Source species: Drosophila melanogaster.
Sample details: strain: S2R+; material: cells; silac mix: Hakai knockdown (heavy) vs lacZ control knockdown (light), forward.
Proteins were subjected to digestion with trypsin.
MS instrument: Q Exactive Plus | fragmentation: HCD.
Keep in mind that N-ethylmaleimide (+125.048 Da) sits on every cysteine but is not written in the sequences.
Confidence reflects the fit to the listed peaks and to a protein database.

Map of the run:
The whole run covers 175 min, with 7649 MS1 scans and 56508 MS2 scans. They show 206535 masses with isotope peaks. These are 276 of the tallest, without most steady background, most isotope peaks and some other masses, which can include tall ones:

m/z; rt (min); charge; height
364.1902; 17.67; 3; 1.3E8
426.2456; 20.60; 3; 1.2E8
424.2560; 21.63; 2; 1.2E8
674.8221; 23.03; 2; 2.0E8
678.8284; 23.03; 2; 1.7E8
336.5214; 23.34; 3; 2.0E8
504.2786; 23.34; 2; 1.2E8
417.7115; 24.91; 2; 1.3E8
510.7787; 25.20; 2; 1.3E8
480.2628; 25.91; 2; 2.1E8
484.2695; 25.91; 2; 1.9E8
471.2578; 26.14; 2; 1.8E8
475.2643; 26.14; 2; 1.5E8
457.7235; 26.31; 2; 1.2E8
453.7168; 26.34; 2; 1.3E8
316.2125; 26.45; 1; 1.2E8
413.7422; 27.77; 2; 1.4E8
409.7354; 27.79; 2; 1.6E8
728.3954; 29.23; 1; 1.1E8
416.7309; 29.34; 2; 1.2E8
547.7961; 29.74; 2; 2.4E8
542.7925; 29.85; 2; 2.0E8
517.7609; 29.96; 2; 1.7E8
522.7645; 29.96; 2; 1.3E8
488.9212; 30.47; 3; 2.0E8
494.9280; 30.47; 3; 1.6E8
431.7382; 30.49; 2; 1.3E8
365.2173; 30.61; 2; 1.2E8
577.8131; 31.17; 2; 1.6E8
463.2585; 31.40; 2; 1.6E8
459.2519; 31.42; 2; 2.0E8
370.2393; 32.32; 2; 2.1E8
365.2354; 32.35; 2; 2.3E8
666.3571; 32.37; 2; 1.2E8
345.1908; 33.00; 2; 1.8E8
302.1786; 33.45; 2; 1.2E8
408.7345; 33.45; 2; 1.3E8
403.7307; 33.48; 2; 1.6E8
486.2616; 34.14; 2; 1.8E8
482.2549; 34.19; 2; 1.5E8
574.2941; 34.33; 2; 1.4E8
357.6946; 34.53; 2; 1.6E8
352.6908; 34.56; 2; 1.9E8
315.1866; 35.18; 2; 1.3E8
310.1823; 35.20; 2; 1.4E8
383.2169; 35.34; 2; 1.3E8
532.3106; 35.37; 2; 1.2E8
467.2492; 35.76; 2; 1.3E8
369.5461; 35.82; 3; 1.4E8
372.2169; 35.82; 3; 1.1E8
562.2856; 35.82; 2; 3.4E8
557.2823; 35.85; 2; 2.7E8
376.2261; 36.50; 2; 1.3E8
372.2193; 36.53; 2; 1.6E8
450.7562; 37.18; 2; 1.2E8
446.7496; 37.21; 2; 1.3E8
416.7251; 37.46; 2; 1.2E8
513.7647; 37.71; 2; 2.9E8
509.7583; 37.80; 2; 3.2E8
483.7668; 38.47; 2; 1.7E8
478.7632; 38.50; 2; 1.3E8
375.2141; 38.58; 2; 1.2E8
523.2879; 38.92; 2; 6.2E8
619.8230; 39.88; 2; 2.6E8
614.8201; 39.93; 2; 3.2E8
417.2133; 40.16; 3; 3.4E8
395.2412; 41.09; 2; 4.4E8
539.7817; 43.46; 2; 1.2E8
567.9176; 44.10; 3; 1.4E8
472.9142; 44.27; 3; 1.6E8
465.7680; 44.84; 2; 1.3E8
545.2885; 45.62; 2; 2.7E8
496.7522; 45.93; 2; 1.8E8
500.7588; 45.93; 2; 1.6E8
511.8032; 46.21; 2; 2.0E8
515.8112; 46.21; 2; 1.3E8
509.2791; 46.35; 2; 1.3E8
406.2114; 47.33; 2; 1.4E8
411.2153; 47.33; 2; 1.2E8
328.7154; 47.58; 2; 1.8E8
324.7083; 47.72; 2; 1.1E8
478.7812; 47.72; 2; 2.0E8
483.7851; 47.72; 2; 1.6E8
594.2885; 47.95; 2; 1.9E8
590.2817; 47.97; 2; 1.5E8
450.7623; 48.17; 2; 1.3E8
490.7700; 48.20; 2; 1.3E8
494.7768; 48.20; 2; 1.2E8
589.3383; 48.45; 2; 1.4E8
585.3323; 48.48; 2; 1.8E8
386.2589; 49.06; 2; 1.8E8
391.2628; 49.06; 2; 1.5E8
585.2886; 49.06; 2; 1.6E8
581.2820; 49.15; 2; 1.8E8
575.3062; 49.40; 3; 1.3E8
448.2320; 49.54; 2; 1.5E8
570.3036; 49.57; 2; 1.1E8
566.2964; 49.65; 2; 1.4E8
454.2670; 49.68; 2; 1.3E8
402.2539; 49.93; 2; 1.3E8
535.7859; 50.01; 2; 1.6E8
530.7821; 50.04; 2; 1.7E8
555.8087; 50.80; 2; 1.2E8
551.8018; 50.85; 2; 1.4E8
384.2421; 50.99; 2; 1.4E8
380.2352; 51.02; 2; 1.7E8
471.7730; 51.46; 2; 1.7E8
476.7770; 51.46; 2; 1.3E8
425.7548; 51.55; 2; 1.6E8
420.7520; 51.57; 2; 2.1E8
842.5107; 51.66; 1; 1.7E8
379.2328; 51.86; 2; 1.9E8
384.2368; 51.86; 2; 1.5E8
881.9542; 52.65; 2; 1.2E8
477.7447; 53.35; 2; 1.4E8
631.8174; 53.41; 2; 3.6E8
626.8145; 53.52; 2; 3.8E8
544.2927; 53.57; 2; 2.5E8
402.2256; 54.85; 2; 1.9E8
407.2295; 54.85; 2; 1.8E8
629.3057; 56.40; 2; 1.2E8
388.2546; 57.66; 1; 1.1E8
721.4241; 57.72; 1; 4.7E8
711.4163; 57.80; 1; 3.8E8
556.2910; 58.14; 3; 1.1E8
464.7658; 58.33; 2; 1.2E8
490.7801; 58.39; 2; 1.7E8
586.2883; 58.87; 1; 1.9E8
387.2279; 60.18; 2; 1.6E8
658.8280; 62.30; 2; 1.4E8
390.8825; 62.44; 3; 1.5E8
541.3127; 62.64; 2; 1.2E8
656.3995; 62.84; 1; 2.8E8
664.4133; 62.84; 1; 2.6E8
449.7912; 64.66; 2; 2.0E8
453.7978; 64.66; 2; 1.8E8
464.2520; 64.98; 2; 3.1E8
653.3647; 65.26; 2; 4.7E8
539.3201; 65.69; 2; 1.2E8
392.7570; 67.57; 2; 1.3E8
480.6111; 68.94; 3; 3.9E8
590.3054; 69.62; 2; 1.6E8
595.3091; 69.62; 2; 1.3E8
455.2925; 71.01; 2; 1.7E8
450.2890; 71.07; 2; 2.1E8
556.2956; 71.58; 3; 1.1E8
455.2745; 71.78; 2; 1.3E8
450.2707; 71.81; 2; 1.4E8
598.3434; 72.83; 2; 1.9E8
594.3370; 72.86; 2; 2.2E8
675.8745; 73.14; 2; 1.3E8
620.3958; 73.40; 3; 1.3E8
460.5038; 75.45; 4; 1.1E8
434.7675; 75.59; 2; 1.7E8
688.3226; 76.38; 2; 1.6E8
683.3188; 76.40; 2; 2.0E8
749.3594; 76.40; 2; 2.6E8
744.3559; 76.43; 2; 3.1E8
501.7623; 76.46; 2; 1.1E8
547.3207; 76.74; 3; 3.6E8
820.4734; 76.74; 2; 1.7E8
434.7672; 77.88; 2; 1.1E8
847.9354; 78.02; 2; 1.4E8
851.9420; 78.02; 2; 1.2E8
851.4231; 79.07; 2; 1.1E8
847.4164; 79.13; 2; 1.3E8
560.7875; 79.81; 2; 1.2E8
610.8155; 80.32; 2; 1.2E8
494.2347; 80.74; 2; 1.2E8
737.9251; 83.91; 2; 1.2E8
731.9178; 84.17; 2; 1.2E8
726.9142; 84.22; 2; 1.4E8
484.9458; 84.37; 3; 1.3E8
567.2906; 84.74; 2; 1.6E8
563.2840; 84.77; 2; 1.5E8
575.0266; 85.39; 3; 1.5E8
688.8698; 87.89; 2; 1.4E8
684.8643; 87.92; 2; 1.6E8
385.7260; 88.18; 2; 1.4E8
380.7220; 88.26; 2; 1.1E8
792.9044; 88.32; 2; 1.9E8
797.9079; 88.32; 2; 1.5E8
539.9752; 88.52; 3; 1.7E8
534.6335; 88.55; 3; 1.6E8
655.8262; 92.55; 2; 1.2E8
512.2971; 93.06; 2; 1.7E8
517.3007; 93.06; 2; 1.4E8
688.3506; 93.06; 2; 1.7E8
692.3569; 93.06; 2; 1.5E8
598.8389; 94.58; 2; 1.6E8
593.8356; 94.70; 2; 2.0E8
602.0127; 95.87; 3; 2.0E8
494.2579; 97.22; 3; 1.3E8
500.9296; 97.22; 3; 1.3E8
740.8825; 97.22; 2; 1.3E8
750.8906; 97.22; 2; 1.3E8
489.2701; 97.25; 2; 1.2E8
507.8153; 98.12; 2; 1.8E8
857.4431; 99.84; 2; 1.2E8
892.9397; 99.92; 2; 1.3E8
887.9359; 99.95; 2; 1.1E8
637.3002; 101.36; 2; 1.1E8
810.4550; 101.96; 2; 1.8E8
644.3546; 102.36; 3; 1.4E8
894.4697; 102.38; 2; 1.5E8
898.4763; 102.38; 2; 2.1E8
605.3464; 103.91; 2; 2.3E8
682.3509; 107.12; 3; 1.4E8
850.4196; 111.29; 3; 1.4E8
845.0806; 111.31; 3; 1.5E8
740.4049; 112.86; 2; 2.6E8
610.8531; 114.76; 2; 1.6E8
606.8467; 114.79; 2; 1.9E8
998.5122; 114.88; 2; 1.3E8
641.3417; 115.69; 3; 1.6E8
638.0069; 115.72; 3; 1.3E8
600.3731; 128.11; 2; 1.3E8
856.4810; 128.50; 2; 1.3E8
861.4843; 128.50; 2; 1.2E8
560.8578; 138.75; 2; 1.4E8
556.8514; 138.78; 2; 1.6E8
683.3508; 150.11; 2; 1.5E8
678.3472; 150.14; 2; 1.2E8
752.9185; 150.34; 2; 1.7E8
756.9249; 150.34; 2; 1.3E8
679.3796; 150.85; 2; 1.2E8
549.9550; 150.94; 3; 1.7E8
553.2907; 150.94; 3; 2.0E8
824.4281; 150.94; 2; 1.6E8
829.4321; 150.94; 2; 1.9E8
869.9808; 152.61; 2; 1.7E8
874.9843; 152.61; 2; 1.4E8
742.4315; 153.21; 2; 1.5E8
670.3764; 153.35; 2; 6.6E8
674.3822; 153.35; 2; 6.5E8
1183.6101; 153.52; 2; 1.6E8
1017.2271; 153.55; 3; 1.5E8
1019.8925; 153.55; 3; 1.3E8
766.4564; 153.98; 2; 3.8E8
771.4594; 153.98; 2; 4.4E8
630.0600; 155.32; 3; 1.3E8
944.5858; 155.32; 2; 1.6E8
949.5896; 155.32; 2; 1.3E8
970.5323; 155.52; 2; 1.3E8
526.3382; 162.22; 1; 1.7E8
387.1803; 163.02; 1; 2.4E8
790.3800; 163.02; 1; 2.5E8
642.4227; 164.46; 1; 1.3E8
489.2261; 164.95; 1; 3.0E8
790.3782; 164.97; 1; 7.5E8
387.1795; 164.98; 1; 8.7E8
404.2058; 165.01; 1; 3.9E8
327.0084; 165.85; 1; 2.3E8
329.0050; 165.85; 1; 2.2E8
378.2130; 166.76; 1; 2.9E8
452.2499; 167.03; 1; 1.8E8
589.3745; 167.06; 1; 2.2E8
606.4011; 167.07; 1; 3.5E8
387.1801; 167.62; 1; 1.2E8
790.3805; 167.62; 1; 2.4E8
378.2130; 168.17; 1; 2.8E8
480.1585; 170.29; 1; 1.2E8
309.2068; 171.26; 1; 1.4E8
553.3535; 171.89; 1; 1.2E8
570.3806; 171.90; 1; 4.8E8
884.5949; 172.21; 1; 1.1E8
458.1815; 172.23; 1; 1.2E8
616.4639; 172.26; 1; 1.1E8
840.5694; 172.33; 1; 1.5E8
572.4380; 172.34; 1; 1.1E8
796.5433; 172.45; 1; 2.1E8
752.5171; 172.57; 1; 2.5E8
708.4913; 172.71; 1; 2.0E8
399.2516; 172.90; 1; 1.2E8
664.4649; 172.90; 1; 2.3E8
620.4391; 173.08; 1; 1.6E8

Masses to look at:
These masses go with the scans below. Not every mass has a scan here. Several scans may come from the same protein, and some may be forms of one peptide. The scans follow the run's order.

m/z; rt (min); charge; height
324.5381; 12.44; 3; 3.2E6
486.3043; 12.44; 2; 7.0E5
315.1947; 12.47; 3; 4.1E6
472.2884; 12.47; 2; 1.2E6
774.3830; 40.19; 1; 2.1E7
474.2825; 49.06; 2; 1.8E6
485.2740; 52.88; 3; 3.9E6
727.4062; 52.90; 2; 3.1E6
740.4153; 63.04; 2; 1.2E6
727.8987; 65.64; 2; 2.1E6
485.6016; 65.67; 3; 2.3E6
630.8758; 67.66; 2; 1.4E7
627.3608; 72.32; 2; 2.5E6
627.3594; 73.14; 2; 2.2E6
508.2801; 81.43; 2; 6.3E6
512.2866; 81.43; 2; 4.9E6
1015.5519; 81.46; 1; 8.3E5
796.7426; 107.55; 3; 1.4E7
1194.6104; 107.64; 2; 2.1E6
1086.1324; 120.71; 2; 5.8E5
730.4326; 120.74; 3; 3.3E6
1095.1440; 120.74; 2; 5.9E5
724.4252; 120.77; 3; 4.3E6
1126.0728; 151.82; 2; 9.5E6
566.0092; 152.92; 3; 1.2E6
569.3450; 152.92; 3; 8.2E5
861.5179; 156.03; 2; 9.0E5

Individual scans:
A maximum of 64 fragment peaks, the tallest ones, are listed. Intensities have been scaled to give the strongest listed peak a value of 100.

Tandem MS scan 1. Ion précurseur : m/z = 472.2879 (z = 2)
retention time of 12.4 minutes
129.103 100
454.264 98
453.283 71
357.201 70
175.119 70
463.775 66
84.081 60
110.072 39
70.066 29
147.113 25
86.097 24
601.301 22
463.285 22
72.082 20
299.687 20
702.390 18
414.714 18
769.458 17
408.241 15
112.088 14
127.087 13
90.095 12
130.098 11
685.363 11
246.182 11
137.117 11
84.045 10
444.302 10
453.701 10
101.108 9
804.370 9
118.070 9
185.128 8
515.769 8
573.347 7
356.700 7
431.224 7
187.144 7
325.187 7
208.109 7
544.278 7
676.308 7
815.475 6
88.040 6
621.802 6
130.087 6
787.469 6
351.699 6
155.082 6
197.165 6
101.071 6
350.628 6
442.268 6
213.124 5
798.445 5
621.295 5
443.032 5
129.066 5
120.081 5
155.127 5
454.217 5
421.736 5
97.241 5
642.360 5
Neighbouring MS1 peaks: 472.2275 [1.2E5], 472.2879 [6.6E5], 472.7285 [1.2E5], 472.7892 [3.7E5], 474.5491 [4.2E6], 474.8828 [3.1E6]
Candidate: KIEEIRR
Probability correct: 0.99
Protein: Splicing factor SRp54 (Srp54, O61646)
Peak assignments: y1 = 175.119, y3 = 444.302, y4 = 573.347, y5 = 702.390, y5(2+) = 351.699, y6 = 815.475, y6(2+) = 408.241, b6 = 769.458, y5-NH3 = 685.363, y6-NH3 = 798.445, a1 = 101.108, precursor-H2O(2+) = 463.285, precursor-NH3(2+) = 463.775, imm E-H2O = 84.045, imm K-NH3 = 84.081, imm L/I = 86.097, imm R-NH3 = 112.088

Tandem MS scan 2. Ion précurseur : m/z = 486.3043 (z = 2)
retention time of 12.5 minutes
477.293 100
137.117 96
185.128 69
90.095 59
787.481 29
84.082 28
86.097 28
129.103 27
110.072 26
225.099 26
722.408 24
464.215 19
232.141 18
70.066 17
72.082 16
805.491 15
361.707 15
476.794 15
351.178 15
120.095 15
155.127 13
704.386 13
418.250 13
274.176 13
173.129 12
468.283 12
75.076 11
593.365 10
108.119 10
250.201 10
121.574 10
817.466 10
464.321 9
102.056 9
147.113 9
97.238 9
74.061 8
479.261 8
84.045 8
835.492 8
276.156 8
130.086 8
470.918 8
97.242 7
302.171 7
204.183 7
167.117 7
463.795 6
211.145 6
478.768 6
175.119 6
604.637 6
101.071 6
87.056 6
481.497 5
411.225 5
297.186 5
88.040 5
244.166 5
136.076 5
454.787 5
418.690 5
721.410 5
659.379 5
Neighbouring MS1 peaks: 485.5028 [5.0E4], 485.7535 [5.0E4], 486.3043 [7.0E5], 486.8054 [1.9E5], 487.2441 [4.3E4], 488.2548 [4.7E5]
Candidate: K(+8.01)IEEIR(+10.01)R(+10.01)
Probability correct: 0.99
Protein: Splicing factor SRp54 (Srp54, O61646)
Peak assignments: y1 = 185.128, y3 = 464.321, y4 = 593.365, y4(2+) = 297.186, y5 = 722.408, y5(2+) = 361.707, y6 = 835.492, y6(2+) = 418.250, b2 = 250.201, b6 = 787.481, y1-H2O = 167.117, imm E-H2O = 84.045, imm L/I = 86.097, imm E = 102.056

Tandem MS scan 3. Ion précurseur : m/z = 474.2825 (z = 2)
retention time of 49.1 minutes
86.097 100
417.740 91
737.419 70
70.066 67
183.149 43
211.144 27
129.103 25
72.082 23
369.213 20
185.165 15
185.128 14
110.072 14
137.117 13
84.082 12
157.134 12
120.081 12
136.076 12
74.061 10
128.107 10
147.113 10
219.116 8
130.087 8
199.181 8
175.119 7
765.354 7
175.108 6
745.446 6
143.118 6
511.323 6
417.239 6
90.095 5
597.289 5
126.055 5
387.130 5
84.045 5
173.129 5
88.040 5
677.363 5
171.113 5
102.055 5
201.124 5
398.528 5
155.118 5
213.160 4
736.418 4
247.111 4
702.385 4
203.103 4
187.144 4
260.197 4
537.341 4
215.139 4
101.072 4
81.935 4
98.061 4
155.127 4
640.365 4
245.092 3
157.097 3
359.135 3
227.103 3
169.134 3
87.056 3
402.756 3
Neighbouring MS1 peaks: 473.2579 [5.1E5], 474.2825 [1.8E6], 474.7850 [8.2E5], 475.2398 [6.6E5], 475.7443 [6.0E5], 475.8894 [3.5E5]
Candidate: LPPEVINR(+10.01)
Probability correct: 0.98
Protein: Splicing factor SRp54 (Srp54, O61646)
Peak assignments: y1 = 185.128, y4 = 511.323, y5 = 640.365, y6 = 737.419, y6(2+) = 369.213, y7(2+) = 417.740, b2 = 211.144, a2 = 183.149, internal VI-CO = 185.165, internal VI = 213.160, internal PE = 227.103, imm P = 70.066, imm V = 72.082, imm E-H2O = 84.045, imm L/I = 86.097, imm N = 87.056, imm E = 102.055

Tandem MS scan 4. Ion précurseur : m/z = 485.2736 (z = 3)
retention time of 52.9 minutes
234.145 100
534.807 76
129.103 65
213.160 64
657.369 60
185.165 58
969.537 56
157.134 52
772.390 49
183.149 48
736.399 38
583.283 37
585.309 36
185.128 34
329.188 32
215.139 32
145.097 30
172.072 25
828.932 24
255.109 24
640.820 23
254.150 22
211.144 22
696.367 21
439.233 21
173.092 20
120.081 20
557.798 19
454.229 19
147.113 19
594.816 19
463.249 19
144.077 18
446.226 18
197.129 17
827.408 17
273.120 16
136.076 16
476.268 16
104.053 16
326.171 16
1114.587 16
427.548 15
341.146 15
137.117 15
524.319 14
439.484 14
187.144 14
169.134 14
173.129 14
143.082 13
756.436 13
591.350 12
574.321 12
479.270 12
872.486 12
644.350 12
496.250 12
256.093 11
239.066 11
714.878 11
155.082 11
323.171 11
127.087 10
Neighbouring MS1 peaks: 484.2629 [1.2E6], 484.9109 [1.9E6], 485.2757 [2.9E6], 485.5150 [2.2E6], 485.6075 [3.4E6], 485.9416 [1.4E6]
Candidate: NGTIVPGLQKPDSK
Probability correct: 0.99
Protein: Splicing factor SRp54 (Srp54, O61646)
Peak assignments: y1 = 147.113, y2 = 234.145, y4 = 446.226, y5 = 574.321, y8 = 872.486, y9 = 969.537, y10(2+) = 534.807, y11(2+) = 591.350, b2 = 172.072, b3 = 273.120, y1-H2O = 129.103, y9-H2O(2+) = 476.268, b3-H2O = 255.109, b3-NH3 = 256.093, a2 = 144.077, precursor-H2O(3+) = 479.270, internal VPG = 254.150, internal PGLQK = 524.319

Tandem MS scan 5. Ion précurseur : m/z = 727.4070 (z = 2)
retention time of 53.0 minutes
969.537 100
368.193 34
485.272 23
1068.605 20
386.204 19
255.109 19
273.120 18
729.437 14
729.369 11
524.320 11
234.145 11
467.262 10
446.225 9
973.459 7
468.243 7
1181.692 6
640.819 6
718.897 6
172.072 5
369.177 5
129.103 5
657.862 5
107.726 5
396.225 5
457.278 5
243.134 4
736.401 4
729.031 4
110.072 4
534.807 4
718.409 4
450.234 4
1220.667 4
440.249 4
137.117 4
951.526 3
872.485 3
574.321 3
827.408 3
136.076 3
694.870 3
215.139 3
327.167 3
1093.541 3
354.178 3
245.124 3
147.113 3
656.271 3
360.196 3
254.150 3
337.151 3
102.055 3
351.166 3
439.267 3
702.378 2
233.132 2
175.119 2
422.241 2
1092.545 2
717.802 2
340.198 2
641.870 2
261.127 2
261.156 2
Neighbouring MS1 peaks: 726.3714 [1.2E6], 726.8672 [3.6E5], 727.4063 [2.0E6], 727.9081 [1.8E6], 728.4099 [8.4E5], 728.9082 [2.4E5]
Same neutral mass as scan 4, at another charge and at about the same time. The peaks in common include that scan's b3, y1, y2, y4, y5, y8, y9 and y10(2+).
Candidate: NGTIVPGLQKPDSK
Probability correct: 0.99
Protein: Splicing factor SRp54 (Srp54, O61646)
Peak assignments: y1 = 147.113, y2 = 234.145, y4 = 446.225, y5 = 574.321, y6 = 702.378, y8 = 872.485, y9 = 969.537, y10 = 1068.605, y10(2+) = 534.807, y11 = 1181.692, y12(2+) = 641.870, b2 = 172.072, b3 = 273.120, b4 = 386.204, b5 = 485.272, b12 = 1220.667, y1-H2O = 129.103, y9-H2O = 951.526, b3-H2O = 255.109, b4-H2O = 368.193, b4-NH3 = 369.177, b5-H2O = 467.262, b5-NH3 = 468.243, a3 = 245.124, a5 = 457.278, precursor-NH3(2+) = 718.897, internal TI = 215.139, internal VPG = 254.150, internal PGLQ = 396.225, internal PGLQK = 524.320

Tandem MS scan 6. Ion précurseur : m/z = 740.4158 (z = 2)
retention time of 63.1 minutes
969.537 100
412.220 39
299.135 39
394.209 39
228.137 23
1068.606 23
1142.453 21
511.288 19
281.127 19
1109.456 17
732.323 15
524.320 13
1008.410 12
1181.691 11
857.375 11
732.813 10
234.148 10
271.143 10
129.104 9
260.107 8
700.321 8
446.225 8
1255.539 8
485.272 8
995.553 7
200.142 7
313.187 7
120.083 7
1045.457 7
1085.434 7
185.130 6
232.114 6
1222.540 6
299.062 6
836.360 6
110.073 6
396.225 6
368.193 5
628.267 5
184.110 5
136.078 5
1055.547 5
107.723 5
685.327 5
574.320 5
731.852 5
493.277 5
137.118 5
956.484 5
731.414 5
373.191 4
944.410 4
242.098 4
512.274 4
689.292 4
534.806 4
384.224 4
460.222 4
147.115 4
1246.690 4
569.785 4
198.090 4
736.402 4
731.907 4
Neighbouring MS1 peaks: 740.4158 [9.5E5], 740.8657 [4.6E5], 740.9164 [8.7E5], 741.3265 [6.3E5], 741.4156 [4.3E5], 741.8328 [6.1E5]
Against scan 5, this peptide measures about 26.02 Da heavier. The peaks in common include that scan's y1, y2, y4, y5, y9, y10, y10(2+) and y11. Shifted by that mass: that scan's b2 to 198.090, b3 to 299.135, b4 to 412.220, b5 to 511.288, b12 to 1246.690.
Candidate: (+26.02)-NGTIVPGLQKPDSK
Probability correct: 0.75
Protein: Splicing factor SRp54 (Srp54, O61646), if the peptide is right
Peak assignments: y1 = 147.115, y2 = 234.148, y4 = 446.225, y5 = 574.320, y9 = 969.537, y9(2+) = 485.272, y10 = 1068.606, y10(2+) = 534.806, y11 = 1181.691, b2 = 198.090, b3 = 299.135, b4 = 412.220, b5 = 511.288, b12 = 1246.690, y1-H2O = 129.104, b3-H2O = 281.127, b4-H2O = 394.209, b5-H2O = 493.277, a3 = 271.143, a4 = 384.224, precursor-H2O(2+) = 731.414, precursor-NH3(2+) = 731.907, internal PGLQ = 396.225, internal PGLQK = 524.320

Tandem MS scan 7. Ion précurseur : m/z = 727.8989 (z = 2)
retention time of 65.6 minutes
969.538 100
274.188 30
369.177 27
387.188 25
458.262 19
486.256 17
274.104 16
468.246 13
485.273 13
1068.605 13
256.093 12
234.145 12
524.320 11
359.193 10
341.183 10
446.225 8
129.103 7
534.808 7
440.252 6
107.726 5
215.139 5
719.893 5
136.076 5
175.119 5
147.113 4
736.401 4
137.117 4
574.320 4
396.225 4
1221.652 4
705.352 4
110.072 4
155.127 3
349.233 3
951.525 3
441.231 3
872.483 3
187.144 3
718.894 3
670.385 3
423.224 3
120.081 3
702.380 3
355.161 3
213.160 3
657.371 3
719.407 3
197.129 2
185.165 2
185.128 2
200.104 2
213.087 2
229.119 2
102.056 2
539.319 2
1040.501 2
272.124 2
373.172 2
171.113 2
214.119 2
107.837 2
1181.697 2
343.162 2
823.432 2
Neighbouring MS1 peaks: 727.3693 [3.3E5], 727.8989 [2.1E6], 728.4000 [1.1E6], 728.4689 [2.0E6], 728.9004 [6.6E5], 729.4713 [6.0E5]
Relative to scan 5, the neutral mass is about 0.98 Da heavier. Recurring here: scan 5's y4, y5, y6, y8, y9, y10, y10(2+) and y11. Moved by the same mass: scan 5's b3 to 274.104, b4 to 387.188, b5 to 486.256, b12 to 1221.652.
Candidate: N(+0.98)GTIVPGLQKPDSK
Probability correct: 0.99
Protein: Splicing factor SRp54 (Srp54, O61646)
Peak assignments: y1 = 147.113, y2 = 234.145, y4 = 446.225, y5 = 574.320, y6 = 702.380, y8 = 872.483, y9 = 969.538, y9(2+) = 485.273, y10 = 1068.605, y10(2+) = 534.808, y11 = 1181.697, y13(2+) = 670.385, b3 = 274.104, b4 = 387.188, b5 = 486.256, b12 = 1221.652, y1-H2O = 129.103, y9-H2O = 951.525, b3-H2O = 256.093, b4-H2O = 369.177, b5-H2O = 468.246, a4 = 359.193, a5 = 458.262, precursor-H2O(2+) = 718.894, internal GL = 171.113, internal IV-CO = 185.165, internal TI-CO = 187.144, internal VP = 197.129, internal PD = 213.087, internal IV = 213.160, internal TI = 215.139, internal KPD = 341.183, internal PGLQ = 396.225, internal PGLQK = 524.320

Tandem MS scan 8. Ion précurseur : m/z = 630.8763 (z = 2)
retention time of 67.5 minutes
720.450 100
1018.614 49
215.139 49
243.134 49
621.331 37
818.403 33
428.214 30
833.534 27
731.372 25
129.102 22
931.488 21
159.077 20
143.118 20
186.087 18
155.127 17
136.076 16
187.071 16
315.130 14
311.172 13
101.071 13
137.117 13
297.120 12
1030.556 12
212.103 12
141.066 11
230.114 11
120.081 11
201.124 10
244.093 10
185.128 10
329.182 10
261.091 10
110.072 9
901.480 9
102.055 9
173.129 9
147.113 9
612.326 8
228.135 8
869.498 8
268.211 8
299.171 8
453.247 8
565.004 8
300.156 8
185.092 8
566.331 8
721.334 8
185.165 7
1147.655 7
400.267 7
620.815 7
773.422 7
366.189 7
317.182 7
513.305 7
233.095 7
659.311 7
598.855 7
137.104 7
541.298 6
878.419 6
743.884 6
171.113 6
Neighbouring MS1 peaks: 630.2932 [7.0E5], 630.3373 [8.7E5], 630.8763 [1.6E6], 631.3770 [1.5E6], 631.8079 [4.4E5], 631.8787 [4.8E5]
Candidate: IEGQLPQQVIK(+8.01)
Probability correct: 0.99
Protein: Splicing factor SRp54 (Srp54, O61646)
Peak assignments: y1 = 155.127, y2 = 268.211, y6 = 720.450, y7 = 833.534, y9 = 1018.614, y10 = 1147.655, b2 = 243.134, b3 = 300.156, b4 = 428.214, b5 = 541.298, y1-H2O = 137.117, b6-NH3 = 621.331, a2 = 215.139, a5 = 513.305, internal EG-CO = 159.077, internal GQ = 186.087, internal EG = 187.071, internal QV = 228.135, internal EGQ-H2O = 297.120, internal GQL = 299.171, internal EGQ = 315.130, internal PQQV = 453.247, internal PQQVI = 566.331, imm Q = 101.071, imm E = 102.055

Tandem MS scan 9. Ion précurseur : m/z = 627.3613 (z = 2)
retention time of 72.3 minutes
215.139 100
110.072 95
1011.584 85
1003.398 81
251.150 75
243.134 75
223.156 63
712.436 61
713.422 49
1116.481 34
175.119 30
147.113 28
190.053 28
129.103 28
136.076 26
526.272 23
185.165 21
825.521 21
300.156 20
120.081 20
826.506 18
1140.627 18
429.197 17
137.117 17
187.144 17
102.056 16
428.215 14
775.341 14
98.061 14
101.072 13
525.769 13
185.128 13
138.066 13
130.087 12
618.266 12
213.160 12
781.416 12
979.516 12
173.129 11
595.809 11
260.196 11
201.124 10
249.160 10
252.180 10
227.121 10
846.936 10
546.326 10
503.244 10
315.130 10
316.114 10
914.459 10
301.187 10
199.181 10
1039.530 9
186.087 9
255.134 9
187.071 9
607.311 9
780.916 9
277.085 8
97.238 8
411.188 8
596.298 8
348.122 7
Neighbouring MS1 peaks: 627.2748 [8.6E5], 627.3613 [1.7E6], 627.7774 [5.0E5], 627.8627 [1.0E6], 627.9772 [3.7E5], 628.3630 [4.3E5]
Candidate: IEGQ(+0.98)LPQQVIK
Probability correct: 0.40
Other candidates: IEGQLPQ(+0.98)QVIK (confidence 0.35); IEGQLPQQ(+0.98)VIK (confidence 0.25)
Same sequence; the site is what is uncertain.
Protein: Splicing factor SRp54 (Srp54, O61646)
Peak assignments (top candidate): y1 = 147.113, y2 = 260.196, y6 = 712.436, y7 = 825.521, y9 = 1011.584, y10 = 1140.627, b2 = 243.134, b3 = 300.156, b4 = 429.197, y1-H2O = 129.103, y1-NH3 = 130.087, b4-H2O = 411.188, a2 = 215.139, internal EGQ(+0.98) = 316.114, imm Q = 101.072, imm E = 102.056

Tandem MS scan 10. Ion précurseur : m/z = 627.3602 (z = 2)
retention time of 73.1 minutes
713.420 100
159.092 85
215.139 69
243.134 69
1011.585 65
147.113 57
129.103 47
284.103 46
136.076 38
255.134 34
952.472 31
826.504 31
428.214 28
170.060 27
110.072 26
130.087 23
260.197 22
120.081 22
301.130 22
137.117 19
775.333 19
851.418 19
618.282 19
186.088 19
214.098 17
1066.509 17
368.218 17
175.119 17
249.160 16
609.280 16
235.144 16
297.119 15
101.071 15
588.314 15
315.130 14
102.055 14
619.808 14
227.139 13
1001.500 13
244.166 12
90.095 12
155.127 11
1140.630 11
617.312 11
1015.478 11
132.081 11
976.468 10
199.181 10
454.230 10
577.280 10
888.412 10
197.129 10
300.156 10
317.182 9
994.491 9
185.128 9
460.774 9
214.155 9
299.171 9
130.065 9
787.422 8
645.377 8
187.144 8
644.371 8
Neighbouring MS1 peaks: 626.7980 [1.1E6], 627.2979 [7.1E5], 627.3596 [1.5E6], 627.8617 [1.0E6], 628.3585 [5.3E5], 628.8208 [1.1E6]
Compared with scan 8, this peptide measures about 7.03 Da lighter. The peaks in common include scan 8's b2, b3 and b4. Shifted by that mass: that scan's y6 to 713.420, y7 to 826.504, y9 to 1011.585, y10 to 1140.630.
Candidate: IEGQLPQ(+0.98)QVIK
Probability correct: 0.60
Other candidates: IEGQLPQQ(+0.98)VIK (confidence 0.35)
Same sequence; the site is what is uncertain.
Protein: Splicing factor SRp54 (Srp54, O61646)
Peak assignments (top candidate): y1 = 147.113, y2 = 260.197, y6 = 713.420, y7 = 826.504, y9 = 1011.585, y10 = 1140.630, b2 = 243.134, b3 = 300.156, b4 = 428.214, y1-H2O = 129.103, y1-NH3 = 130.087, a2 = 215.139, internal EGQ-H2O = 297.119, internal GQL = 299.171, internal EGQ = 315.130, internal PQ(+0.98)QV = 454.230, imm Q = 101.071, imm E = 102.055

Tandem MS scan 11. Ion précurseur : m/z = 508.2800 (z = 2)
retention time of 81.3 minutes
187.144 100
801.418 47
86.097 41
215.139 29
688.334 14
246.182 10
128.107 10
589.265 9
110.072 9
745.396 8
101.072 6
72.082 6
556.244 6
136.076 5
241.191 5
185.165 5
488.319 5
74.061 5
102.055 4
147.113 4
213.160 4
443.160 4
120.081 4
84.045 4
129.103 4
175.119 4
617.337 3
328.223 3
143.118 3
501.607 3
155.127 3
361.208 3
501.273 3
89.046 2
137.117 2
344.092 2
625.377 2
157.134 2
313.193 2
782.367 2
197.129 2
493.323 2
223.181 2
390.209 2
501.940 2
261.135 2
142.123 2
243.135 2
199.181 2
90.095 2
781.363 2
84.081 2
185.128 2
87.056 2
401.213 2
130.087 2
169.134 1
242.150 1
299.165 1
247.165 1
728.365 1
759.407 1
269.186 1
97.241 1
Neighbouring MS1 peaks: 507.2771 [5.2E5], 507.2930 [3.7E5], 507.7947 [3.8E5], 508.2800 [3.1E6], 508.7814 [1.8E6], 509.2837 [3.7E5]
Candidate: TIIVCDVK
Probability correct: 0.99
Protein: Splicing factor SRp54 (Srp54, O61646)
Peak assignments: y1 = 147.113, y2 = 246.182, y3 = 361.208, y4 = 589.265, y5 = 688.334, y6 = 801.418, y6(2+) = 401.213, b2 = 215.139, b3 = 328.223, y1-H2O = 129.103, y1-NH3 = 130.087, b2-H2O = 197.129, a1 = 74.061, a2 = 187.144, internal IV-CO = 185.165, internal IV = 213.160, internal CD = 344.092, internal VCD = 443.160, internal IVCD = 556.244, imm V = 72.082, imm K-NH3 = 84.081, imm L/I = 86.097

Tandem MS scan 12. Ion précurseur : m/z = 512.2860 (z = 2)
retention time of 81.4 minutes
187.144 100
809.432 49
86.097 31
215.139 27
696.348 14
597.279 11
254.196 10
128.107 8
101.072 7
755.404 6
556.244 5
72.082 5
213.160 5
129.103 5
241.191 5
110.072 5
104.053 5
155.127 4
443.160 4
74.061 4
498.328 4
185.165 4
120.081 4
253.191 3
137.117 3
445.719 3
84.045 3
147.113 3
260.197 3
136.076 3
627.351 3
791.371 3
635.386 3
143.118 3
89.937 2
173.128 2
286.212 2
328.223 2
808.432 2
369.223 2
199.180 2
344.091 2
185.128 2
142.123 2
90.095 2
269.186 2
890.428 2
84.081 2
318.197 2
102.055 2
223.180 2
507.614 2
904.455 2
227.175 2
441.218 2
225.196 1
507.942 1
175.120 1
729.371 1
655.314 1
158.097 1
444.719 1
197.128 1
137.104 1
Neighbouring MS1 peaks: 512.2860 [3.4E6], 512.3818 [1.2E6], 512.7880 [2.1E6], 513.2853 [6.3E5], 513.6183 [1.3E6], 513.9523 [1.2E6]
Compared with scan 11, this peptide measures about 8.01 Da heavier. Shared peaks include scan 11's b2 and b3. Shifted by that mass: that scan's y1 to 155.127, y2 to 254.196, y3 to 369.223, y4 to 597.279, y5 to 696.348.
Candidate: TIIVCDVK(+8.01)
Probability correct: 0.99
Protein: Splicing factor SRp54 (Srp54, O61646)
Peak assignments: y1 = 155.127, y2 = 254.196, y3 = 369.223, y4 = 597.279, y5 = 696.348, y6 = 809.432, b2 = 215.139, b3 = 328.223, y1-H2O = 137.117, b2-H2O = 197.128, a1 = 74.061, a2 = 187.144, internal IV-CO = 185.165, internal II-CO = 199.180, internal IV = 213.160, internal II = 227.175, internal CD = 344.091, internal IVC = 441.218, internal VCD = 443.160, internal IVCD = 556.244, imm V = 72.082, imm L/I = 86.097

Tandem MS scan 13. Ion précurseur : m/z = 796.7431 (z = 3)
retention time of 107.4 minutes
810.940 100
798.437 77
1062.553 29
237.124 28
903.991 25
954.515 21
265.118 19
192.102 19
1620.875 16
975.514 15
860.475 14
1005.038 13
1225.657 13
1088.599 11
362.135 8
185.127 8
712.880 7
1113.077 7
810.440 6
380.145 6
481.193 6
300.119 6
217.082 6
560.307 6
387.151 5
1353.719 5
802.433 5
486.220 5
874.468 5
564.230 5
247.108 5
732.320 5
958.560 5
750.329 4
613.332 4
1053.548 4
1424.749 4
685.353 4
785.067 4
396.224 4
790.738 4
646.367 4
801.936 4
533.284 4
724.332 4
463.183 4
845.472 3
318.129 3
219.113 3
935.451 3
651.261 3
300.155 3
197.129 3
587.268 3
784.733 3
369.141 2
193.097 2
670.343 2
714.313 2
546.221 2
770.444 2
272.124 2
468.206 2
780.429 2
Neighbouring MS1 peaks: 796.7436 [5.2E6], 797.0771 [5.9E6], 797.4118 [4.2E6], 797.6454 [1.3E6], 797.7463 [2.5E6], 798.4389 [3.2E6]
Candidate: YTDTTSVPVAQHLTNTVFIDR(+10.01)
Probability correct: 0.99
Protein: Splicing factor SRp54 (Srp54, O61646)
Peak assignments: y1 = 185.127, y2 = 300.155, y4 = 560.307, y7 = 874.468, y8 = 975.514, y9 = 1088.599, y10 = 1225.657, y10(2+) = 613.332, y11 = 1353.719, y12 = 1424.749, y12(2+) = 712.880, y14 = 1620.875, y14(2+) = 810.940, y15(2+) = 860.475, y16(2+) = 903.991, y17(2+) = 954.515, y18(2+) = 1005.038, y19(2+) = 1062.553, y20(2+) = 1113.077, b2 = 265.118, b3 = 380.145, b4 = 481.193, y14-H2O(2+) = 801.936, y14-NH3(2+) = 802.433, y19-H2O(2+) = 1053.548, b2-H2O = 247.108, b3-H2O = 362.135, b4-H2O = 463.183, b5-H2O = 564.230, b6-H2O = 651.261, b7-H2O = 750.329, a2 = 237.124, precursor-H2O(3+) = 790.738, internal VP = 197.129, internal TD = 217.082, internal TDT-H2O = 300.119, internal TDT = 318.129, internal PVAQ = 396.224, internal PVAQH = 533.284, internal PVAQHL = 646.367

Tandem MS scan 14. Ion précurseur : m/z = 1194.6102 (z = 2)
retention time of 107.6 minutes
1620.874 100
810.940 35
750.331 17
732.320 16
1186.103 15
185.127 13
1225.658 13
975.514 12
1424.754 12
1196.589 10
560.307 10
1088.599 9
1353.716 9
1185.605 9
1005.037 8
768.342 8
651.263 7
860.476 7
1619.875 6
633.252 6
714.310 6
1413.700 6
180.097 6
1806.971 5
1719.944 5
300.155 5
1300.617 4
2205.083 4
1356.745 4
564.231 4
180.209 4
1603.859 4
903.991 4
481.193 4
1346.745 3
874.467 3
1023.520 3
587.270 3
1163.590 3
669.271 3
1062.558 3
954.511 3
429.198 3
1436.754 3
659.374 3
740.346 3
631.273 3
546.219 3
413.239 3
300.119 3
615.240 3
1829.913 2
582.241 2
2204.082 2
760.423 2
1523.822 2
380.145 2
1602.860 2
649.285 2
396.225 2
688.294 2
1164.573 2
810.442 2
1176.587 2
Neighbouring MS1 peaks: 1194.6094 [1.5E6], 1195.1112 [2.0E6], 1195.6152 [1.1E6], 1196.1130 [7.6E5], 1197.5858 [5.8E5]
Same neutral mass as scan 13, at another charge and at about the same time. Shared peaks include scan 13's y12, y14, y14(2+), y15(2+), y16(2+), y17(2+), y18(2+) and y19(2+).
Candidate: YTDTTSVPVAQHLTNTVFIDR(+10.01)
Probability correct: 0.99
Protein: Splicing factor SRp54 (Srp54, O61646)
Peak assignments: y1 = 185.127, y2 = 300.155, y3 = 413.239, y4 = 560.307, y5 = 659.374, y6 = 760.423, y7 = 874.467, y8 = 975.514, y9 = 1088.599, y10 = 1225.658, y11 = 1353.716, y12 = 1424.754, y13 = 1523.822, y14 = 1620.874, y14(2+) = 810.940, y15 = 1719.944, y15(2+) = 860.476, y16 = 1806.971, y16(2+) = 903.991, y17(2+) = 954.511, y18(2+) = 1005.037, y19(2+) = 1062.558, b3 = 380.145, b4 = 481.193, b5 = 582.241, b6 = 669.271, b7 = 768.342, b12 = 1300.617, b13 = 1413.700, b20 = 2204.082, y14-H2O = 1602.860, y14-NH3 = 1603.859, b5-H2O = 564.231, b6-H2O = 651.263, b7-H2O = 750.331, a7 = 740.346, precursor-H2O(2+) = 1185.605, precursor-NH3(2+) = 1186.103, internal PVAQ = 396.225, b20 isotope = 2205.083

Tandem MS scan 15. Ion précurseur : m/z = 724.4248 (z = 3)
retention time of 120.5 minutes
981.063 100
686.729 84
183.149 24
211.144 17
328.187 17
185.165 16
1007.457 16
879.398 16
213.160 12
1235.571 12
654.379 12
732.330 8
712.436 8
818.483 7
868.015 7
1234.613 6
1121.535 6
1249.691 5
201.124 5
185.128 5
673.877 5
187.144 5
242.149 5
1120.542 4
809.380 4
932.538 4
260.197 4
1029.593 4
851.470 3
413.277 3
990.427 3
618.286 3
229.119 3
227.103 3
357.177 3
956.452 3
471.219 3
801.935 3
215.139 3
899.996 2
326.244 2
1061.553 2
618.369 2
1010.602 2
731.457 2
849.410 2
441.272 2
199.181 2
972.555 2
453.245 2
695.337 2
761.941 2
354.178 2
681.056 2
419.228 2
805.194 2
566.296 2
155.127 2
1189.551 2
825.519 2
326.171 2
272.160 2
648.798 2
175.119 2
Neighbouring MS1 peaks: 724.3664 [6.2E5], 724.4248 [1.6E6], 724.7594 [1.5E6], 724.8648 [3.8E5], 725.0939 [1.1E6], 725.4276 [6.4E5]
Against scan 3, this peptide measures about 1223.70 Da heavier. Shared peaks include that scan's b2. Moved by the same mass, divided by the ion's charge: scan 3's y6(2+) to 981.063 (y17(2+) here), y7(2+) to 1029.593 (y18(2+) here).
Candidate: LPPEVINRIEGQLPQQVIK
Probability correct: 0.99
Protein: Splicing factor SRp54 (Srp54, O61646)
Peak assignments: y2 = 260.197, y6 = 712.436, y7 = 825.519, y9 = 1010.602, y13(2+) = 761.941, y14(2+) = 818.483, y15(2+) = 868.015, y16(2+) = 932.538, y17(2+) = 981.063, y17(3+) = 654.379, y18(2+) = 1029.593, y18(3+) = 686.729, b2 = 211.144, b12(2+) = 673.877, y17-NH3(2+) = 972.555, b4-H2O = 419.228, a2 = 183.149, internal PEV = 326.171, internal PQQ = 354.178, internal PQQV = 453.245

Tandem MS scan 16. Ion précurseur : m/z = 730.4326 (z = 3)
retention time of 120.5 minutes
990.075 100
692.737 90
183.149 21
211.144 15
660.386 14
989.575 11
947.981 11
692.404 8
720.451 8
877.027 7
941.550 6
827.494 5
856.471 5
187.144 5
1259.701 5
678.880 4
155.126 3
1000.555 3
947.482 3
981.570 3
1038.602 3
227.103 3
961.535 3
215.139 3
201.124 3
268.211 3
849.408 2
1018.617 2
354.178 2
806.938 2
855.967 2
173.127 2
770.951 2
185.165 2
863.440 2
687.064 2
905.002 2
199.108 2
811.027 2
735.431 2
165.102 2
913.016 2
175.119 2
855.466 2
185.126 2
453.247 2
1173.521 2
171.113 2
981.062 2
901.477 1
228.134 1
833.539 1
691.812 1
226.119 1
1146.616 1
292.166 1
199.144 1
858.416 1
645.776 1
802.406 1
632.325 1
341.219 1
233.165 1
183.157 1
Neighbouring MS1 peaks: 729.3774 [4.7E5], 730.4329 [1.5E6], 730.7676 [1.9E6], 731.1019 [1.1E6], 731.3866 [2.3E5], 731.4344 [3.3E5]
Relative to scan 15, the neutral mass is about 18.02 Da heavier. Shared peaks include that scan's b2. Moved by the same mass, divided by the ion's charge: scan 15's y13(2+) to 770.951, y14(2+) to 827.494, y15(2+) to 877.027, y16(2+) to 941.550, y17(2+) to 990.075.
Candidate: LPPEVINR(+10.01)IEGQLPQQVIK(+8.01)
Probability correct: 0.99
Protein: Splicing factor SRp54 (Srp54, O61646)
Peak assignments: y1 = 155.126, y2 = 268.211, y6 = 720.451, y7 = 833.539, y9 = 1018.617, y13(2+) = 770.951, y14(2+) = 827.494, y15(2+) = 877.027, y16(2+) = 941.550, y17(2+) = 990.075, y17(3+) = 660.386, y18(2+) = 1038.602, y18(3+) = 692.737, b2 = 211.144, b12(2+) = 678.880, b17(2+) = 961.535, y17-H2O(2+) = 981.062, y17-NH3(2+) = 981.570, a2 = 183.149, internal PE-CO = 199.108, internal PQ = 226.119, internal PE = 227.103, internal IN = 228.134, internal QVI = 341.219, internal PQQ = 354.178, internal PQQV = 453.247

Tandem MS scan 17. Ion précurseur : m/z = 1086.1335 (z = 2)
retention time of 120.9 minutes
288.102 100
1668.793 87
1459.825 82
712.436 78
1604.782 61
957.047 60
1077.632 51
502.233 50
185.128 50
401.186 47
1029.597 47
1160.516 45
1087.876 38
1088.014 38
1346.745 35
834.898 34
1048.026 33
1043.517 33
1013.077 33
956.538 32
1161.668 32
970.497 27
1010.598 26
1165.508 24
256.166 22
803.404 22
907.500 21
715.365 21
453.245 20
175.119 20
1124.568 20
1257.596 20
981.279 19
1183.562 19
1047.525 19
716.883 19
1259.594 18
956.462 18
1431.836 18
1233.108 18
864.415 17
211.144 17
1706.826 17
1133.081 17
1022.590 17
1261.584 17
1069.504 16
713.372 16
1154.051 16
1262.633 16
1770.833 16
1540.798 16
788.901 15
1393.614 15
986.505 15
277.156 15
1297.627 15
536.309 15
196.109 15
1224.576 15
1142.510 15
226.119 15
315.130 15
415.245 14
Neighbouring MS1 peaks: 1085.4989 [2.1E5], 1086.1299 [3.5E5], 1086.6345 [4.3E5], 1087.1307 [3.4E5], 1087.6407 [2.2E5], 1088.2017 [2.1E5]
Same neutral mass as scan 15, in a different charge state and at about the same time. Recurring here: that scan's b2, y6, y9 and y18(2+).
Candidate: LPPEVINRIEGQLPQQVIK
Probability correct: 0.90
Protein: Splicing factor SRp54 (Srp54, O61646)
Peak assignments: y6 = 712.436, y9 = 1010.598, y18(2+) = 1029.597, b2 = 211.144, b5 = 536.309, b10 = 1161.668, b12 = 1346.745, b13 = 1459.825, b17(2+) = 956.538, b18(2+) = 1013.077, a13 = 1431.836, precursor-NH3(2+) = 1077.632, internal EGQ = 315.130, internal PQQV = 453.245, b17(2+) isotope = 957.047

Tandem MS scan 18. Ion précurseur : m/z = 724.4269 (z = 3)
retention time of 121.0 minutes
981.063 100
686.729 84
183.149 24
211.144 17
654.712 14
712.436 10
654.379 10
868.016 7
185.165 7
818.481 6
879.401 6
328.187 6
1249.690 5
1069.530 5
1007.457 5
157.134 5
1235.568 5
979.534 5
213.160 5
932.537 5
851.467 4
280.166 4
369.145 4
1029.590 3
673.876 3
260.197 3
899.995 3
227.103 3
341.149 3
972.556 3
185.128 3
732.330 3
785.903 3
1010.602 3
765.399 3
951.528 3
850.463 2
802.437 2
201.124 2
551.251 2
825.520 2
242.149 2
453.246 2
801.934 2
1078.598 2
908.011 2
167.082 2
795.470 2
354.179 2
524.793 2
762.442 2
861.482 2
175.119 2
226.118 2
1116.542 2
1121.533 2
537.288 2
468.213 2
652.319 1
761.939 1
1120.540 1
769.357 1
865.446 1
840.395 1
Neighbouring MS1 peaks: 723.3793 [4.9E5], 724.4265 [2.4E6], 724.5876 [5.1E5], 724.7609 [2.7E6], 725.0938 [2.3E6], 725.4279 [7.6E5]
Same precursor as scan 15 and at about the same time. Shared peaks include that scan's y13(2+), y14(2+), y15(2+), y16(2+), y17(2+), y17(3+), y18(2+) and y18(3+).
Candidate: LPPEVINRIEGQLPQQVIK
Probability correct: 0.99
Protein: Splicing factor SRp54 (Srp54, O61646)
Peak assignments: y2 = 260.197, y6 = 712.436, y7 = 825.520, y9 = 1010.602, y13(2+) = 761.939, y14(2+) = 818.481, y15(2+) = 868.016, y16(2+) = 932.537, y17(2+) = 981.063, y17(3+) = 654.379, y18(2+) = 1029.590, y18(3+) = 686.729, b2 = 211.144, b12(2+) = 673.876, y17-NH3(2+) = 972.556, a2 = 183.149, internal VI-CO = 185.165, internal VI = 213.160, internal PQ = 226.118, internal PE = 227.103, internal QL = 242.149, internal PQQ = 354.179, internal PQQV = 453.246, y17(3+) isotope = 654.712, y13(2+) isotope = 762.442

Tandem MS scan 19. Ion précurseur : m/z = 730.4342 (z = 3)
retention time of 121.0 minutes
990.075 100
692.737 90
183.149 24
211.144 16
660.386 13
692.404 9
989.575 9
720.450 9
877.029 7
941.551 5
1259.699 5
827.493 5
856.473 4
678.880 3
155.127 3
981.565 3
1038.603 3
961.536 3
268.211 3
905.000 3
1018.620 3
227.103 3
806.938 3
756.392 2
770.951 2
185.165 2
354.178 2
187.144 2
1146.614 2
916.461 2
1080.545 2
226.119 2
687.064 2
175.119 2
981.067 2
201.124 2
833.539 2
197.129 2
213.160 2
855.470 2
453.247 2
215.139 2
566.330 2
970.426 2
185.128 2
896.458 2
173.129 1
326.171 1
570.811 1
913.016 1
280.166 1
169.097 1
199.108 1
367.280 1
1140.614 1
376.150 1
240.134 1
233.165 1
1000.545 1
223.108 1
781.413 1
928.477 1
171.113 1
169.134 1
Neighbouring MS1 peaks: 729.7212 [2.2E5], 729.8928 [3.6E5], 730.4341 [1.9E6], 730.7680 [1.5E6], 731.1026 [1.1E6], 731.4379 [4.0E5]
Same precursor as scan 16 and at about the same time. Shared peaks include scan 16's y13(2+), y14(2+), y15(2+), y16(2+), y17(2+), y17(3+), y18(2+) and y18(3+).
Candidate: LPPEVINR(+10.01)IEGQLPQQVIK(+8.01)
Probability correct: 0.99
Protein: Splicing factor SRp54 (Srp54, O61646)
Peak assignments: y1 = 155.127, y2 = 268.211, y3 = 367.280, y6 = 720.450, y7 = 833.539, y9 = 1018.620, y13(2+) = 770.951, y14(2+) = 827.493, y15(2+) = 877.029, y16(2+) = 941.551, y17(2+) = 990.075, y17(3+) = 660.386, y18(2+) = 1038.603, y18(3+) = 692.737, b2 = 211.144, b12(2+) = 678.880, b17(2+) = 961.536, y17-H2O(2+) = 981.067, y17-NH3(2+) = 981.565, a2 = 183.149, internal VI-CO = 185.165, internal PE-CO = 199.108, internal VI = 213.160, internal PQ = 226.119, internal PE = 227.103, internal PEV = 326.171, internal PQQ = 354.178, internal PQQV = 453.247, internal PQQVI = 566.330

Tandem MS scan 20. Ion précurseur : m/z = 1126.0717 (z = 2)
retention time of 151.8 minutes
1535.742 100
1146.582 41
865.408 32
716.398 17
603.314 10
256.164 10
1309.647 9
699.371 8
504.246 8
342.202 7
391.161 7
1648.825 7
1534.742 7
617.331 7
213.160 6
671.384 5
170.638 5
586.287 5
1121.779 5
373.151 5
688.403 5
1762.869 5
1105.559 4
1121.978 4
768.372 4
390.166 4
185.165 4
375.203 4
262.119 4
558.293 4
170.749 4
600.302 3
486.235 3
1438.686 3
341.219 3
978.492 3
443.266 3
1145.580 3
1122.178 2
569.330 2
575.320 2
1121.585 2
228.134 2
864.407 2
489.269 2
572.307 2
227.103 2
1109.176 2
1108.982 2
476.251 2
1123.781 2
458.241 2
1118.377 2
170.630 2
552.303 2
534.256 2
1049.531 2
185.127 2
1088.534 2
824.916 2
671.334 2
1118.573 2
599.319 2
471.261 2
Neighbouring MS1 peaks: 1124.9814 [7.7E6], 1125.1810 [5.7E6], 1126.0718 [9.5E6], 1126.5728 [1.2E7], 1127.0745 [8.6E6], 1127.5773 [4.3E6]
Candidate: LVEFNLPEYPALPSFYDAR(+10.01)
Probability correct: 0.99
Protein: Splicing factor SRp54 (Srp54, O61646)
Peak assignments: y1 = 185.127, y2 = 256.164, y4 = 534.256, y7 = 865.408, y8 = 978.492, y9 = 1049.531, y10 = 1146.582, y11 = 1309.647, y12 = 1438.686, y13 = 1535.742, y13(2+) = 768.372, y14 = 1648.825, y14(2+) = 824.916, y15 = 1762.869, b2 = 213.160, b3 = 342.202, b4 = 489.269, b5 = 603.314, b6 = 716.398, b9 = 1105.559, b4-H2O = 471.261, b5-NH3 = 586.287, b6-NH3 = 699.371, b9-NH3 = 1088.534, a2 = 185.165, a5 = 575.320, a6 = 688.403, internal PE = 227.103, internal NL = 228.134, internal FN = 262.119, internal EFN-H2O = 373.151, internal FNL = 375.203, internal PEY = 390.166, internal EFN = 391.161, internal EFNL = 504.246

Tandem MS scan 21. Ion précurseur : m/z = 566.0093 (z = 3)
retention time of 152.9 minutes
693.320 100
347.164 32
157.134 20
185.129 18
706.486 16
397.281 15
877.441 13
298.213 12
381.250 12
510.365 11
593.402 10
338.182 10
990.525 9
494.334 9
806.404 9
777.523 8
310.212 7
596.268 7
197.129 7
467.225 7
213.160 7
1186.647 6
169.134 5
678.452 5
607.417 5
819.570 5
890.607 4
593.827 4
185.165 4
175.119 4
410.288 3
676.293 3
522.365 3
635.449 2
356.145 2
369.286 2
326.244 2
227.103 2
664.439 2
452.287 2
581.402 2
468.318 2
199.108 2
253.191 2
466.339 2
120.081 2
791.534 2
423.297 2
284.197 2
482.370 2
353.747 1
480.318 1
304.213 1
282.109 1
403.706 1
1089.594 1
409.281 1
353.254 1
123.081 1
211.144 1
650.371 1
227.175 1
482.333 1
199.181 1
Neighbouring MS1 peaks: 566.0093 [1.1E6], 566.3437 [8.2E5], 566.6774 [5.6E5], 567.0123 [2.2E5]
Candidate: ALIVIPVLAIPEEYR
Probability correct: 0.99
Protein: Splicing factor SRp54 (Srp54, O61646)
Peak assignments: y1 = 175.119, y2 = 338.182, y3 = 467.225, y4 = 596.268, y5 = 693.320, y5(2+) = 347.164, y6 = 806.404, y6(2+) = 403.706, y7 = 877.441, y8 = 990.525, y9 = 1089.594, y10 = 1186.647, y10(2+) = 593.827, y11(2+) = 650.371, b2 = 185.129, b3 = 298.213, b4 = 397.281, b5 = 510.365, b6 = 607.417, b7 = 706.486, b8 = 819.570, b9 = 890.607, y5-NH3 = 676.293, a2 = 157.134, a4 = 369.286, a5 = 482.370, internal PV-CO = 169.134, internal IV-CO = 185.165, internal PV = 197.129, internal PE-CO = 199.108, internal LI-CO = 199.181, internal IP = 211.144, internal IV = 213.160, internal PE = 227.103, internal LI = 227.175, internal VLA = 284.197, internal VIP = 310.212, internal LIV = 326.244, internal PEE = 356.145, internal PVLA = 381.250, internal VIPV = 409.281, internal IVIP = 423.297, internal PVLAI = 494.334

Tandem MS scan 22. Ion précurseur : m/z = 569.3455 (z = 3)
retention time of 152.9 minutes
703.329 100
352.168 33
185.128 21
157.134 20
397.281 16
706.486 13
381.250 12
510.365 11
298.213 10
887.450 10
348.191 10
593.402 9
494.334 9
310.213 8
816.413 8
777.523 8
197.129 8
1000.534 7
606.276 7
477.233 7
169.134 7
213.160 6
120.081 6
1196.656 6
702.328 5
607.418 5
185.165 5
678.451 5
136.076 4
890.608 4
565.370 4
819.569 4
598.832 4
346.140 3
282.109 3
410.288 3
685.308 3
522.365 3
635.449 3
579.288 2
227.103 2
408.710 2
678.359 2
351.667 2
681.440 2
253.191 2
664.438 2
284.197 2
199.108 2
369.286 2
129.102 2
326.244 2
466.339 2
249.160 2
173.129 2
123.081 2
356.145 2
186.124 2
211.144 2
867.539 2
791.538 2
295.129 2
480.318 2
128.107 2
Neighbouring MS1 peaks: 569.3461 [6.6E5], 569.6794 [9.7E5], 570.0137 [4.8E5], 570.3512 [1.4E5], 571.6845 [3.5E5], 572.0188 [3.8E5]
Against scan 21, the neutral mass is about 10.01 Da heavier. The peaks in common include that scan's b2, b3, b4, b5, b6, b7, b8 and b9. Shifted by that mass, divided by the ion's charge: that scan's y2 to 348.191, y3 to 477.233, y4 to 606.276, y5 to 703.329, y5(2+) to 352.168.
Candidate: ALIVIPVLAIPEEYR(+10.01)
Probability correct: 0.99
Protein: Splicing factor SRp54 (Srp54, O61646)
Peak assignments: y2 = 348.191, y3 = 477.233, y4 = 606.276, y5 = 703.329, y5(2+) = 352.168, y6 = 816.413, y6(2+) = 408.710, y7 = 887.450, y8 = 1000.534, y10 = 1196.656, y10(2+) = 598.832, b2 = 185.128, b3 = 298.213, b4 = 397.281, b5 = 510.365, b6 = 607.418, b7 = 706.486, b8 = 819.569, b9 = 890.608, y4-NH3(2+) = 295.129, a2 = 157.134, a4 = 369.286, internal PV-CO = 169.134, internal IV-CO = 185.165, internal PV = 197.129, internal PE-CO = 199.108, internal IP = 211.144, internal IV = 213.160, internal PE = 227.103, internal VLA = 284.197, internal VIP = 310.213, internal LIV = 326.244, internal PEE = 356.145, internal PVLA = 381.250, internal PVLAI = 494.334, imm Y = 136.076

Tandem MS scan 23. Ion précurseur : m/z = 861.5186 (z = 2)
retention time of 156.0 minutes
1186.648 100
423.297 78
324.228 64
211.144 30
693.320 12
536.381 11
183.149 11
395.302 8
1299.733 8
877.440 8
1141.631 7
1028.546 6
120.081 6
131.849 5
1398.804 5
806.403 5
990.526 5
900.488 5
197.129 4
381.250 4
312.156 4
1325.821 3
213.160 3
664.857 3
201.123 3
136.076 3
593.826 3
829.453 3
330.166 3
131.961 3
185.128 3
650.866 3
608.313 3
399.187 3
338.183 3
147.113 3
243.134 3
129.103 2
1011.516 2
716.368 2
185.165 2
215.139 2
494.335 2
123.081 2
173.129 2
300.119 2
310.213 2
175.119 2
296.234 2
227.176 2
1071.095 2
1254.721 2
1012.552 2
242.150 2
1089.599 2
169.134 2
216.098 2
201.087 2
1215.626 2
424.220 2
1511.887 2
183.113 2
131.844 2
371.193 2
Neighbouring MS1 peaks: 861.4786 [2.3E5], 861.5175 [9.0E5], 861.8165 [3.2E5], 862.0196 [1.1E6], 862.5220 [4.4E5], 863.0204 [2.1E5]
Relative to scan 21, this peptide measures about 26.02 Da heavier. Shared peaks include that scan's y2, y5, y6, y7, y8, y9, y10 and y10(2+). Moved by the same mass: that scan's b2 to 211.144, b3 to 324.228, b4 to 423.297, b5 to 536.381.
Candidate: (+26.02)-ALIVIPVLAIPEEYR
Probability correct: 0.90
Protein: Splicing factor SRp54 (Srp54, O61646)
Peak assignments: y1 = 175.119, y2 = 338.183, y5 = 693.320, y6 = 806.403, y7 = 877.440, y8 = 990.526, y9 = 1089.599, y10 = 1186.648, y10(2+) = 593.826, y11 = 1299.733, y12 = 1398.804, y13 = 1511.887, b2 = 211.144, b3 = 324.228, b4 = 423.297, b5 = 536.381, a2 = 183.149, a3 = 296.234, a4 = 395.302, internal PV-CO = 169.134, internal LA = 185.128, internal IV-CO = 185.165, internal PV = 197.129, internal IV = 213.160, internal LI = 227.176, internal VIP = 310.213, internal PVLA = 381.250, internal PVLAI = 494.335, imm Y = 136.076

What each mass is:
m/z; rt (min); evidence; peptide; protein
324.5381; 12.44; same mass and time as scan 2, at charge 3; K(+8.01)IEEIR(+10.01)R(+10.01); Srp54
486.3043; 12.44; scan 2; K(+8.01)IEEIR(+10.01)R(+10.01); Srp54
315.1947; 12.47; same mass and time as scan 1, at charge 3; KIEEIRR; Srp54
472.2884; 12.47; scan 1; KIEEIRR; Srp54
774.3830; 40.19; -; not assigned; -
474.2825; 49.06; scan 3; LPPEVINR(+10.01); Srp54
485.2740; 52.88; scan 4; NGTIVPGLQKPDSK; Srp54
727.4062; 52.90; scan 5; NGTIVPGLQKPDSK; Srp54
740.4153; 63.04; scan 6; (+26.02)-NGTIVPGLQKPDSK (uncertain); Srp54, if the peptide is right
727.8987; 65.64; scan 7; N(+0.98)GTIVPGLQKPDSK; Srp54
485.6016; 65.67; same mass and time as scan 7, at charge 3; N(+0.98)GTIVPGLQKPDSK; Srp54
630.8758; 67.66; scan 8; IEGQLPQQVIK(+8.01); Srp54
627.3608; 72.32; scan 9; IEGQ(+0.98)LPQQVIK (site uncertain); Srp54
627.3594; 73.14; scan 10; IEGQLPQ(+0.98)QVIK (site uncertain); Srp54
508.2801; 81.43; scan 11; TIIVCDVK; Srp54
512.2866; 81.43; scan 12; TIIVCDVK(+8.01); Srp54
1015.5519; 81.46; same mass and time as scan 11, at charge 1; TIIVCDVK; Srp54
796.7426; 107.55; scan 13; YTDTTSVPVAQHLTNTVFIDR(+10.01); Srp54
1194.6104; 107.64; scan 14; YTDTTSVPVAQHLTNTVFIDR(+10.01); Srp54
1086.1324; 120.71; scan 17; LPPEVINRIEGQLPQQVIK; Srp54
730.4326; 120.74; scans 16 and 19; LPPEVINR(+10.01)IEGQLPQQVIK(+8.01); Srp54
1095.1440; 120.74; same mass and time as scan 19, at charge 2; LPPEVINR(+10.01)IEGQLPQQVIK(+8.01); Srp54
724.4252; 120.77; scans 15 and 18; LPPEVINRIEGQLPQQVIK; Srp54
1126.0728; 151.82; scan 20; LVEFNLPEYPALPSFYDAR(+10.01); Srp54
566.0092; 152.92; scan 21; ALIVIPVLAIPEEYR; Srp54
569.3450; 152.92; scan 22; ALIVIPVLAIPEEYR(+10.01); Srp54
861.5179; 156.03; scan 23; (+26.02)-ALIVIPVLAIPEEYR; Srp54

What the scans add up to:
- Scans 1, 2, 3, 4, 5, 7, 8, 9, 10, 11, 12, 13, 14, 15, 16, 17, 18, 19, 20, 21, 22 and 23: 9 peptides of Splicing factor SRp54 (Srp54, O61646). These scans cover residues 59-94, 101-133 and 139-172 of its 513 residues. Scan 6 may belong here too.